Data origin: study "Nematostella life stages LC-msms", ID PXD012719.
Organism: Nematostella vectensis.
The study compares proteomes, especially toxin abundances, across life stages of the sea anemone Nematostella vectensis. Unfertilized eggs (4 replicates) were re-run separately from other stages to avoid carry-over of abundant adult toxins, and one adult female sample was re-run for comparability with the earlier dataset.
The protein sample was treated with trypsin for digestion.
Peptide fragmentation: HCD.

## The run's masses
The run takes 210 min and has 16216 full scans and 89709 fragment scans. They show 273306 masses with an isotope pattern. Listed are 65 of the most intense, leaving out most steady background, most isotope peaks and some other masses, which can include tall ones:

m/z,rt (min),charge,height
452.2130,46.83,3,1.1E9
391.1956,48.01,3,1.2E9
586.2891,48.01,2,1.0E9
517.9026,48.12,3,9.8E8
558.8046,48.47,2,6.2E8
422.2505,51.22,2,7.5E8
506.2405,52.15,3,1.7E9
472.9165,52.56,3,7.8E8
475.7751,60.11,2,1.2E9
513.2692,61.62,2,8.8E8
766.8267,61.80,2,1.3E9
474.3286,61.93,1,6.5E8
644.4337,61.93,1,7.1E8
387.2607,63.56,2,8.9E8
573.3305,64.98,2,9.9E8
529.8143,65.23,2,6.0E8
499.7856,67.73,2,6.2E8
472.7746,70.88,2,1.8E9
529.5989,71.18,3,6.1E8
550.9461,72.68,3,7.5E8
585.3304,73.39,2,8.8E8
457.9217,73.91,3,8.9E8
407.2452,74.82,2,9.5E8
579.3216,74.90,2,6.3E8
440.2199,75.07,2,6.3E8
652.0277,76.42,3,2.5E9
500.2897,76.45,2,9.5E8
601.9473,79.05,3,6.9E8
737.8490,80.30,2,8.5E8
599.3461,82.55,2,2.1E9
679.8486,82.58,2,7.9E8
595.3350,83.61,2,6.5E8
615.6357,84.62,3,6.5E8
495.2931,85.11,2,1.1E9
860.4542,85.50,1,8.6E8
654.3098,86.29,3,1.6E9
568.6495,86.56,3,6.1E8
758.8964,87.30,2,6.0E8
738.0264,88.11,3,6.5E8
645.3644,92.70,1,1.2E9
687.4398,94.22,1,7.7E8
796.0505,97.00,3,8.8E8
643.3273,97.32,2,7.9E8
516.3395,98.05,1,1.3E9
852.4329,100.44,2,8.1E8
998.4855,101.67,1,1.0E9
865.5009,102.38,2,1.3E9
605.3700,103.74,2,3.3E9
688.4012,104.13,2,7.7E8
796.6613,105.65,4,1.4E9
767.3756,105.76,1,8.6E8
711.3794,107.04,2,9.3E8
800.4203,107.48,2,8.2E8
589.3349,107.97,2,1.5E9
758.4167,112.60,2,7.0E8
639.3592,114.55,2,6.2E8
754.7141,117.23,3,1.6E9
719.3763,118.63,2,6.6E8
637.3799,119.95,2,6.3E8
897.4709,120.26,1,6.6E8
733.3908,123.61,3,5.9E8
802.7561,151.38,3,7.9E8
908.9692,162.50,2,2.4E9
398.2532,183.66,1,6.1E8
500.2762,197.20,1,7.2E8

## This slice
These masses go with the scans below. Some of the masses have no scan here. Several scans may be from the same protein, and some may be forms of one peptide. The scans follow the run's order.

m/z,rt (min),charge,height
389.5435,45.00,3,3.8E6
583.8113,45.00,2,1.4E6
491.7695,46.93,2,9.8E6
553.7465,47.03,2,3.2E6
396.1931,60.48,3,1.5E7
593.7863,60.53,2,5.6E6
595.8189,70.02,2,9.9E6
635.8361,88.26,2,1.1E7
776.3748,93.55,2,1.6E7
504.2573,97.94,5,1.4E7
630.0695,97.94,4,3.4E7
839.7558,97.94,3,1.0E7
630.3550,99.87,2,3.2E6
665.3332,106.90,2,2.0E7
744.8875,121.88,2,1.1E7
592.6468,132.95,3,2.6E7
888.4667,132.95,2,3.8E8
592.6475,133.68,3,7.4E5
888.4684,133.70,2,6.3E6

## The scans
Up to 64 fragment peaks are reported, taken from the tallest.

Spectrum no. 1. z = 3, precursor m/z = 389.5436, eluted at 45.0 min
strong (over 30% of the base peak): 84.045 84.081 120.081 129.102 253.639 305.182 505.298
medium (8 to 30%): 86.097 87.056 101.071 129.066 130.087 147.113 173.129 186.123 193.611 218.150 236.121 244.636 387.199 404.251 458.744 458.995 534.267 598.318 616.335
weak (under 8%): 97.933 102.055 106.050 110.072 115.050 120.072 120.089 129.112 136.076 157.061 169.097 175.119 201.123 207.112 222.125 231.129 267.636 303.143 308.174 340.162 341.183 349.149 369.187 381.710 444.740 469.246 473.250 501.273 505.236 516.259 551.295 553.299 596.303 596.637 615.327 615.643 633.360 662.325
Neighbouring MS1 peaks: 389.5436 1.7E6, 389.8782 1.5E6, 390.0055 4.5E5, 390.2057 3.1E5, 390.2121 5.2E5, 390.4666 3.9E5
Assigned peaks: y1 = 147.113, y2 = 218.150, y3 = 305.182, y4 = 404.251, y5 = 505.298, y6 = 633.360, b2 = 186.123, b5 = 387.199, b6 = 534.267, b6++ = 267.636, b7 = 662.325, y1-H2O = 129.102, y1-NH3 = 130.087, y2-NH3 = 201.123, y6-NH3 = 616.335, y6-H2O++ = 308.174, y7-H2O++ = 381.710, b2-NH3 = 169.097, b5-H2O = 369.187, b6-H2O = 516.259, int GG-CO = 87.056, int GG = 115.050, int GGSF = 349.149, imm(Q-NH3) = 84.045, imm(K-NH3) = 84.081, imm(Q) = 101.071, imm(F) = 120.081
Peptide: GKGGSFQTVSAK - 99%

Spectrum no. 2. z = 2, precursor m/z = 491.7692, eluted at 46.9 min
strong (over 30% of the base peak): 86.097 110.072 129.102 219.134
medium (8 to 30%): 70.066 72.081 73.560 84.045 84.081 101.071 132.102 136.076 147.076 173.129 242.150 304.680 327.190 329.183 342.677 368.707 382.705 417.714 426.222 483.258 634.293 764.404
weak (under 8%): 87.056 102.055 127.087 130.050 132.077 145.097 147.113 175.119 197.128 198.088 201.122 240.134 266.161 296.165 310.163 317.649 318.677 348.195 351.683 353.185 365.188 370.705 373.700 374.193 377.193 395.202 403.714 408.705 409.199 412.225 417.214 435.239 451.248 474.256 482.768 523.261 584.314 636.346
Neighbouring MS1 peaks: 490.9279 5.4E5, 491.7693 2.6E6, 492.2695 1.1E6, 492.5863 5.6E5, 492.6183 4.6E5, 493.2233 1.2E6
Assigned peaks: y1 = 132.102, y2 = 219.134, b2 = 266.161, b3 = 395.202, b4 = 523.261, b5 = 636.346, b5++ = 318.677, b6 = 764.404, b6++ = 382.705, b7++ = 426.222, y2-H2O = 201.122, y3-H2O = 329.183, b3-H2O = 377.193, b5-NH3++ = 310.163, b6-H2O++ = 373.700, b6-NH3++ = 374.193, b7-H2O++ = 417.214, prec-H2O++ = 482.768, prec-NH3++ = 483.258, int QL = 242.150, imm(E-H2O) = 84.045, imm(K-NH3) = 84.081, imm(L/I) = 86.097, imm(Q) = 101.071, imm(E) = 102.055, imm(H) = 110.072
Peptide: HKEQLQSL - 98%

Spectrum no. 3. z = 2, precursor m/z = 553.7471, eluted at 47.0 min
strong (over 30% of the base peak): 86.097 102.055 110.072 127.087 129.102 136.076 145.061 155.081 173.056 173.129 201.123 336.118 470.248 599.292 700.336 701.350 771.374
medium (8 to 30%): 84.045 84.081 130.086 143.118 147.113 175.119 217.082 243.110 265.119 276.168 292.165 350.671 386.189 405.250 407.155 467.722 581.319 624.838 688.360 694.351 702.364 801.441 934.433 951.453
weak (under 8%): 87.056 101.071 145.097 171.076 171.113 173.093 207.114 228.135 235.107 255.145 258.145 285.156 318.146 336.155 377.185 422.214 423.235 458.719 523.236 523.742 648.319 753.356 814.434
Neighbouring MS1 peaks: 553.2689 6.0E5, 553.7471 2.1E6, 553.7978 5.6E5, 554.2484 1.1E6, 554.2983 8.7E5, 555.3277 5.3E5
Assigned peaks: y1 = 175.119, y2 = 276.168, y4 = 470.248, y5 = 599.292, y6 = 700.336, y6++ = 350.671, y7 = 771.374, y7++ = 386.189, y8 = 934.433, y8++ = 467.722, b1 = 173.056, b2 = 336.118, b3 = 407.155, y7-H2O = 753.356, y7-H2O++ = 377.185, y8-H2O++ = 458.719, a1 = 145.061, int AT-CO = 145.097, int AT-H2O = 155.081, int AT = 173.093, int YA-CO = 207.114, int YA = 235.107, int YAT-H2O = 318.146, int YAT = 336.155, imm(E-H2O) = 84.045, imm(E) = 102.055, imm(H) = 110.072, imm(Y) = 136.076
Peptide: (+43.01)-EYATEGHTR - 90%

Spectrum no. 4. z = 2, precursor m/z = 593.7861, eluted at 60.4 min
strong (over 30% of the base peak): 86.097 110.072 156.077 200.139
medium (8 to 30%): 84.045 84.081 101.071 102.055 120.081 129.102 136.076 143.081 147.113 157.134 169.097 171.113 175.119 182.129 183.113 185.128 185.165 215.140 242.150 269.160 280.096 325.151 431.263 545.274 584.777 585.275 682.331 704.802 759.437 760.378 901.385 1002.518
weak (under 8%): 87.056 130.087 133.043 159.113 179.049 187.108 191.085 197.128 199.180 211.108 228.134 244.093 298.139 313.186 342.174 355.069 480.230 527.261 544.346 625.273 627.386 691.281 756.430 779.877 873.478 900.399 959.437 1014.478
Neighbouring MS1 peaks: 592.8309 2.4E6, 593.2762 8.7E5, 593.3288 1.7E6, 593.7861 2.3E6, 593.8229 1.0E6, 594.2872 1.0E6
Assigned peaks: y1 = 156.077, y2 = 269.160, y4 = 545.274, y5 = 682.331, y7 = 959.437, b2 = 228.134, b3 = 342.174, y4-H2O = 527.261, b2-NH3 = 211.108, b3-NH3 = 325.151, b5-NH3 = 625.273, b7-H2O = 900.399, b7-NH3 = 901.385, b8-NH3 = 1014.478, a1 = 101.071, a2 = 200.139, prec-H2O++ = 584.777, prec-NH3++ = 585.275, imm(E-H2O) = 84.045, imm(L/I) = 86.097, imm(N) = 87.056, imm(E) = 102.055, imm(H) = 110.072, imm(F) = 120.081, imm(Y) = 136.076
Peptide: QVNYHFEIH - 99%

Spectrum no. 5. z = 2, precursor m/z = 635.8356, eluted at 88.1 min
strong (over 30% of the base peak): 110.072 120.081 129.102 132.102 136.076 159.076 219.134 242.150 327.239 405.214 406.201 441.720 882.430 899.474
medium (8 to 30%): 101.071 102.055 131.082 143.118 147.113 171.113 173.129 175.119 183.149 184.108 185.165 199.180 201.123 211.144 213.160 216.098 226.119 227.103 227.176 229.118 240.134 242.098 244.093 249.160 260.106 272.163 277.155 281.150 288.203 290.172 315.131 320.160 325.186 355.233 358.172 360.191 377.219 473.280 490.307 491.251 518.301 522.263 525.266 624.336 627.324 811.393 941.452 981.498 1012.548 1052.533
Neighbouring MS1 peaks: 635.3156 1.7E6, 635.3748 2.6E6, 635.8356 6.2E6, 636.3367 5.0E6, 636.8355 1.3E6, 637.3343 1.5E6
Assigned peaks: y1 = 132.102, y2 = 219.134, y3 = 290.172, b3 = 358.172, b7 = 811.393, b7++ = 406.201, b8 = 882.430, b8++ = 441.720, b9 = 981.498, b9++ = 491.251, b10 = 1052.533, y2-H2O = 201.123, y3-H2O = 272.163, b2-NH3 = 226.119, prec-NH3++ = 627.324, int AVA = 242.150, int NEA = 315.131, int PIN = 325.186, int PINEA = 525.266, int PINEAV = 624.336, imm(E) = 102.055
Peptide: NKDPINEAVASL - 99%

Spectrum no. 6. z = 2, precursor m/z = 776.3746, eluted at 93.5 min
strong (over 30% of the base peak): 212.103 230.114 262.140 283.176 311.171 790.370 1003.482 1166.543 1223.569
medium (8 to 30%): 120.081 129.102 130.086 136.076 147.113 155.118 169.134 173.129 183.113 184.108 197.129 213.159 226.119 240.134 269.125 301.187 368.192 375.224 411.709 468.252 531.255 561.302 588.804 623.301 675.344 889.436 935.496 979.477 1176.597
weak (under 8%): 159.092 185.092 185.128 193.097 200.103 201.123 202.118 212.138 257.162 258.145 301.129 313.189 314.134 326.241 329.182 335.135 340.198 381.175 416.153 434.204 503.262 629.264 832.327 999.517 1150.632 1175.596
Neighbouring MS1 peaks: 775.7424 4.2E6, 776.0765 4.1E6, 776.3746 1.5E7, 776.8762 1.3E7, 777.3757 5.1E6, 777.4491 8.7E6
Assigned peaks: y1 = 147.113, y2 = 262.140, y3 = 375.224, y4 = 561.302, y5 = 675.344, y6 = 790.370, y7 = 889.436, y8 = 1003.482, y9 = 1166.543, y10 = 1223.569, b3 = 230.114, b4 = 329.182, y1-H2O = 129.102, y1-NH3 = 130.086, b3-H2O = 212.103, b4-H2O = 311.171, b5-H2O = 368.192, b6-H2O = 531.255, a3 = 202.118, a4 = 301.187, int TV-CO = 173.129, int TV-H2O = 183.113, int TV = 201.123, int GTV-H2O = 240.134, int GTV = 258.145, int NW = 301.129, int GYN = 335.135, int DNW = 416.153, int VGYN = 434.204, imm(Y) = 136.076, imm(W) = 159.092
Peptide: AGTVGYNVDNWLDK - 99%

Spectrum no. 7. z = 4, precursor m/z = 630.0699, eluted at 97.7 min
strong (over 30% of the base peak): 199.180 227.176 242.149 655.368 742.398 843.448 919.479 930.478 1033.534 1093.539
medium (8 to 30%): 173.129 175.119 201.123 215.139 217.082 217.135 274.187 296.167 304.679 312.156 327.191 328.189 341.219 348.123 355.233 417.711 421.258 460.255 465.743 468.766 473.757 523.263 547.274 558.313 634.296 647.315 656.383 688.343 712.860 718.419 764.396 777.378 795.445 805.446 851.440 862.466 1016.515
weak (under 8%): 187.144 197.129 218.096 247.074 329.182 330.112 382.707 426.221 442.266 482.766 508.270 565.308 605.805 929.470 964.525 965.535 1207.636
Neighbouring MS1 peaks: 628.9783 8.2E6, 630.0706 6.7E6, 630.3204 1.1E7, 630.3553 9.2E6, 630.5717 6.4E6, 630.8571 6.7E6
Compared with scan 2, this peptide measures about 1534.73 Da heavier. Shared peaks include scan 2's b4, b6, b6++ and b7++.
Assigned peaks: y1 = 175.119, y2 = 274.187, y3 = 421.258, y4 = 558.313, y5 = 655.368, y5++ = 328.189, y6 = 742.398, y7 = 843.448, y8 = 930.478, y8++ = 465.743, y9 = 1093.539, y9++ = 547.274, y13++ = 777.378, b4 = 523.263, b6 = 764.396, b6++ = 382.707, b7 = 851.440, b7++ = 426.221, b8 = 964.525, b8++ = 482.766, b10++ = 605.805, b12++ = 712.860, b7-NH3++ = 417.711, b8-H2O++ = 473.757, b11-H2O++ = 647.315, int SL-CO = 173.129, int TL-CO = 187.144, int TL-H2O = 197.129, int SL = 201.123, int TL = 215.139, int DT = 217.082, int QL = 242.149, int MD = 247.074, int LQS = 329.182, int MDT-H2O = 330.112, int MDT = 348.123, int LQSL = 442.266, b8 M+1 = 965.535
Peptide: HKEQLQSLMDTLYSTSPHFVR - 99%

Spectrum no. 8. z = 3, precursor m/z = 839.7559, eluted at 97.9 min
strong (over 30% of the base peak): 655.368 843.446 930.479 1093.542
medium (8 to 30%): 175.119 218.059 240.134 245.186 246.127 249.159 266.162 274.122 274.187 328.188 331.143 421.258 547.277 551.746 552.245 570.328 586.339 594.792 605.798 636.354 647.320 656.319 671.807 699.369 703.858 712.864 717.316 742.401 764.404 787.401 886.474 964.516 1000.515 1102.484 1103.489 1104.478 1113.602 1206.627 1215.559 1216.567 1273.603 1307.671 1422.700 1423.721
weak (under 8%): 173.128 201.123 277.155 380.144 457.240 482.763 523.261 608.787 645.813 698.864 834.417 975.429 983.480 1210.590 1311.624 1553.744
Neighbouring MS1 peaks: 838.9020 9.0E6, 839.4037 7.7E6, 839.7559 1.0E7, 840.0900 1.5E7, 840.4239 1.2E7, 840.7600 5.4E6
The same neutral mass as scan 7, at another charge and at about the same time. The peaks in common include that scan's y3, y5, y5++, y6, y7, y8, y9 and y9++.
Assigned peaks: y1 = 175.119, y2 = 274.187, y3 = 421.258, y5 = 655.368, y5++ = 328.188, y6 = 742.401, y7 = 843.446, y8 = 930.479, y9 = 1093.542, y9++ = 547.277, y10 = 1206.627, y11 = 1307.671, y12 = 1422.700, y13 = 1553.744, b2 = 266.162, b4 = 523.261, b5 = 636.354, b6 = 764.404, b8 = 964.516, b8++ = 482.763, b10 = 1210.590, b10++ = 605.798, b11 = 1311.624, b11++ = 656.319, b12++ = 712.864, b7-NH3 = 834.417, b11-H2O++ = 647.320, b12-H2O++ = 703.858, int SL-CO = 173.128, int SL = 201.123, int LY-CO = 249.159, int LY = 277.155, int QLQS = 457.240
Peptide: HKEQLQSLMDTLYSTSPHFVR - 99%

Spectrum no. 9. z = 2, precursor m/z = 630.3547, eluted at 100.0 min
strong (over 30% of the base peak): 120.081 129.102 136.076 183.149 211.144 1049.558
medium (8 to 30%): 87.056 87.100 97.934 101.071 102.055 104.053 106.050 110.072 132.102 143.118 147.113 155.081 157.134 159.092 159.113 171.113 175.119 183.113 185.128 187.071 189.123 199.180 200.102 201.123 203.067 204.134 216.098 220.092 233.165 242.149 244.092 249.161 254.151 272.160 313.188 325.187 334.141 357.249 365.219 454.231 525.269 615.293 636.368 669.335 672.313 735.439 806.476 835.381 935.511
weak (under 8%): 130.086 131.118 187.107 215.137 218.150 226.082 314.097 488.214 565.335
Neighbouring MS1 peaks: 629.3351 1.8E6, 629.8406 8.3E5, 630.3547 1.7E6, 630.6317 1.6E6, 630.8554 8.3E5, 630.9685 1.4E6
Assigned peaks: y1 = 147.113, y2 = 218.150, y3 = 365.219, y5 = 565.335, y6 = 636.368, y7 = 735.439, y8 = 806.476, y9 = 935.511, y10 = 1049.558, b2 = 211.144, b3 = 325.187, b4 = 454.231, b5 = 525.269, y1-H2O = 129.102, y1-NH3 = 130.086, y2-NH3 = 201.123, a2 = 183.149, int AVA = 242.149, int ASL-H2O = 254.151, int ASL = 272.160, imm(N) = 87.056, imm(E) = 102.055, imm(F) = 120.081
Peptide: PINEAVASLFAK - 99%

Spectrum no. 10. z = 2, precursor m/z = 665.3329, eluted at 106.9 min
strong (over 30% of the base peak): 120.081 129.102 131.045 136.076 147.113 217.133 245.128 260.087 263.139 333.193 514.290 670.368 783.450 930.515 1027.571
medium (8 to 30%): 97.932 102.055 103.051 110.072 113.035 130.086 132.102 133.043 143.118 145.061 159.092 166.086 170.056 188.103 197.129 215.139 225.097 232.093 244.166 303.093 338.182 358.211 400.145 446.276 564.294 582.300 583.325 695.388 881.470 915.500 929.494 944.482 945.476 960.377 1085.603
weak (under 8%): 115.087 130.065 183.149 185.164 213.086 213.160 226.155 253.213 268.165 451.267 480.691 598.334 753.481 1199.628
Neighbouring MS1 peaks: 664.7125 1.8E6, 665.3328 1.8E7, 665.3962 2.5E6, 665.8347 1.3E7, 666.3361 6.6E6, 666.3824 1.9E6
Assigned peaks: y1 = 147.113, y2 = 333.193, y3 = 446.276, y5 = 670.368, y6 = 783.450, y7 = 930.515, y8 = 1027.571, y8++ = 514.290, y10 = 1199.628, b1 = 131.045, b3 = 303.093, b4 = 400.145, y1-H2O = 129.102, y1-NH3 = 130.086, b2-H2O = 170.056, a1 = 103.051, int DP = 213.086, int PF-CO = 217.133, int SH = 225.097, int PF = 245.128, int ISH = 338.182, int PFI = 358.211, int ISHL = 451.267, int PFISH = 582.300, int PFISHL = 695.388, imm(H) = 110.072, imm(F) = 120.081, imm(W) = 159.092
Peptide: (+43.01)-SGDPFISHLWK - 90%

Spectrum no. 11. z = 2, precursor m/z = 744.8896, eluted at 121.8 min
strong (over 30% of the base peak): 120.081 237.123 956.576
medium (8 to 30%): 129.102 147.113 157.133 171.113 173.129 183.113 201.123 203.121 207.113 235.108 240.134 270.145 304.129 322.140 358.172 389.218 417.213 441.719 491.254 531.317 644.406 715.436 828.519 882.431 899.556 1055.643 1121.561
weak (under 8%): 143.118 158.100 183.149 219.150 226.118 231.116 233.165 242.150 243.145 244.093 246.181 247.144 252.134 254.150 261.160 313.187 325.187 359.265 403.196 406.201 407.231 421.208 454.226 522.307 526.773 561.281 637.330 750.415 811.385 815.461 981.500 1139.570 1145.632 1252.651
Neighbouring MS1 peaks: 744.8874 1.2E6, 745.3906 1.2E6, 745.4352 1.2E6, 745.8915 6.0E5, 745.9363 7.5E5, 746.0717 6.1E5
Relative to scan 5, this peptide measures about 218.11 Da heavier. Shared peaks include scan 5's b3, b7++, b8, b8++, b9 and b9++.
Assigned peaks: y2 = 237.123, b2 = 243.145, b3 = 358.172, b7++ = 406.201, b8 = 882.431, b8++ = 441.719, b9 = 981.500, b9++ = 491.254, b10++ = 526.773, b11 = 1139.570, b12 = 1252.651, b2-NH3 = 226.118, b11-H2O = 1121.561, b11-H2O++ = 561.281, int AVA = 242.150, int PIN = 325.187, int PINE = 454.226, imm(F) = 120.081
Peptide: NKDPINEAVASLFA - 99%

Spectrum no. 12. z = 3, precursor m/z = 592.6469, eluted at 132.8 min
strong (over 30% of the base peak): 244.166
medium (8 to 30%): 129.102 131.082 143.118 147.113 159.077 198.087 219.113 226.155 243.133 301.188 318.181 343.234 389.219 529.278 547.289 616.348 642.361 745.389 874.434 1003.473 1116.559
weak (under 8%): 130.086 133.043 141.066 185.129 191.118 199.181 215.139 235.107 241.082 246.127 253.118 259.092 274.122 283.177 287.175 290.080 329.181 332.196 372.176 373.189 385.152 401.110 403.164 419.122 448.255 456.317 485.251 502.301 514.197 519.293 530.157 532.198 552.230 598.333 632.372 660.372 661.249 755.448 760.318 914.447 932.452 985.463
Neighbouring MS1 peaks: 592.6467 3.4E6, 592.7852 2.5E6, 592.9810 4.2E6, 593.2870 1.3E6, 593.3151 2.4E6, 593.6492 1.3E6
Assigned peaks: y1 = 147.113, y2 = 244.166, y3 = 343.234, y4 = 456.317, y5 = 616.348, y6 = 745.389, y7 = 874.434, y8 = 1003.473, y9 = 1116.559, b2 = 159.077, b4 = 329.181, b6 = 547.289, b7 = 660.372, y1-H2O = 129.102, y1-NH3 = 130.086, y2-H2O = 226.155, y8-H2O = 985.463, b2-H2O = 141.066, b3-H2O = 198.087, b6-H2O = 529.278, b7-H2O = 642.361, b8-H2O = 755.448, a2 = 131.082, a4 = 301.188, a6 = 519.293, a7 = 632.372, int AI = 185.129, int FA-CO = 191.118, int LE-CO = 215.139, int FA = 219.113, int EE-H2O = 241.082, int LE = 243.133, int C(+57.02)I-CO = 246.127, int EE = 259.092, int C(+57.02)I = 274.122, int EC(+57.02) = 290.080, int GIF = 318.181, int IFA = 332.196, int LEE = 372.176, int C(+57.02)IV = 373.189, int EC(+57.02)I-H2O = 385.152, int GIFA = 389.219, int EEC(+57.02)-H2O = 401.110, int EC(+57.02)I = 403.164, int EEC(+57.02) = 419.122, imm(C(cam)) = 133.043
Peptide: GTGIFAILEEEC(+57.02)IVPK - 99%

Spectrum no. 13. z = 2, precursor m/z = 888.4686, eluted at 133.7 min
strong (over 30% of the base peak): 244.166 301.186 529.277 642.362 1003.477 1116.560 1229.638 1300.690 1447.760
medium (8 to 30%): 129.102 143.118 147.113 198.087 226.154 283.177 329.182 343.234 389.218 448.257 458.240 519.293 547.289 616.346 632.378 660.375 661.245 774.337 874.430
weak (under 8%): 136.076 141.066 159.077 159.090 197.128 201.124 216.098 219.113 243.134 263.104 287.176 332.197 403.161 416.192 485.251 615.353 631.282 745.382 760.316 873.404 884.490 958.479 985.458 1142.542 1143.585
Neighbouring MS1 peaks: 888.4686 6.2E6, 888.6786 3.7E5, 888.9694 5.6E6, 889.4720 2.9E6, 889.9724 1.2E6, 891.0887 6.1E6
The same neutral mass as scan 12, at another charge. Recurring here: that scan's y1, y2, y3, y5, y6, y7, y8 and y9.
Assigned peaks: y1 = 147.113, y2 = 244.166, y3 = 343.234, y5 = 616.346, y6 = 745.382, y7 = 874.430, y8 = 1003.477, y9 = 1116.560, y10 = 1229.638, y11 = 1300.690, y12 = 1447.760, b2 = 159.077, b3 = 216.098, b4 = 329.182, b6 = 547.289, b7 = 660.375, y1-H2O = 129.102, y2-H2O = 226.154, y8-H2O = 985.458, b2-H2O = 141.066, b3-H2O = 198.087, b5-H2O = 458.240, b6-H2O = 529.277, b7-H2O = 642.362, b9-H2O = 884.490, a4 = 301.186, a6 = 519.293, a7 = 632.378, int VP = 197.128, int FA = 219.113, int LE = 243.134, int IFA = 332.197, int GIFA = 389.218, int EC(+57.02)I = 403.161
Peptide: GTGIFAILEEEC(+57.02)IVPK - 99%

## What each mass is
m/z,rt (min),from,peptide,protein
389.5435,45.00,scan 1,GKGGSFQTVSAK,Myosin motor domain-containing protein (A7RUF9)
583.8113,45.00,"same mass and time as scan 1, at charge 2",GKGGSFQTVSAK,Myosin motor domain-containing protein (A7RUF9)
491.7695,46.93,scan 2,HKEQLQSL,Myosin motor domain-containing protein (A7RUF9)
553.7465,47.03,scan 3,(+43.01)-EYATEGHTR,Myosin motor domain-containing protein (A7RUF9)
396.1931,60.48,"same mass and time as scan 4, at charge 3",QVNYHFEIH,Myosin motor domain-containing protein (A7RUF9)
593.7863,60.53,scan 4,QVNYHFEIH,Myosin motor domain-containing protein (A7RUF9)
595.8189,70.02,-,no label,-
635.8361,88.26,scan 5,NKDPINEAVASL,Myosin motor domain-containing protein (A7RUF9)
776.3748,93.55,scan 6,AGTVGYNVDNWLDK,Myosin motor domain-containing protein (A7RUF9)
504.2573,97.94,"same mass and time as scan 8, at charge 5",HKEQLQSLMDTLYSTSPHFVR,Myosin motor domain-containing protein (A7RUF9)
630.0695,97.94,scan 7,HKEQLQSLMDTLYSTSPHFVR,Myosin motor domain-containing protein (A7RUF9)
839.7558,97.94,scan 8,HKEQLQSLMDTLYSTSPHFVR,Myosin motor domain-containing protein (A7RUF9)
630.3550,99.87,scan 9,PINEAVASLFAK,Myosin motor domain-containing protein (A7RUF9)
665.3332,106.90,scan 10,(+43.01)-SGDPFISHLWK,Myosin motor domain-containing protein (A7RUF9)
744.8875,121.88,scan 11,NKDPINEAVASLFA,Myosin motor domain-containing protein (A7RUF9)
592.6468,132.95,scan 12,GTGIFAILEEEC(+57.02)IVPK,Myosin motor domain-containing protein (A7RUF9)
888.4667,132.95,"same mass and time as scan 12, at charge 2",GTGIFAILEEEC(+57.02)IVPK,Myosin motor domain-containing protein (A7RUF9)
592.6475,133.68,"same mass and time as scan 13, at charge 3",GTGIFAILEEEC(+57.02)IVPK,Myosin motor domain-containing protein (A7RUF9)
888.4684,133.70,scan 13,GTGIFAILEEEC(+57.02)IVPK,Myosin motor domain-containing protein (A7RUF9)

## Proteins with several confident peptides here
- Scans 1, 2, 3, 4, 5, 6, 7, 8, 9, 10, 11, 12 and 13: 11 peptides of Myosin motor domain-containing protein (NEMVEDRAFT_v1g4553, A7RUF9). These scans cover residues 2-17, 48-56 and 59-140 of its 168 residues.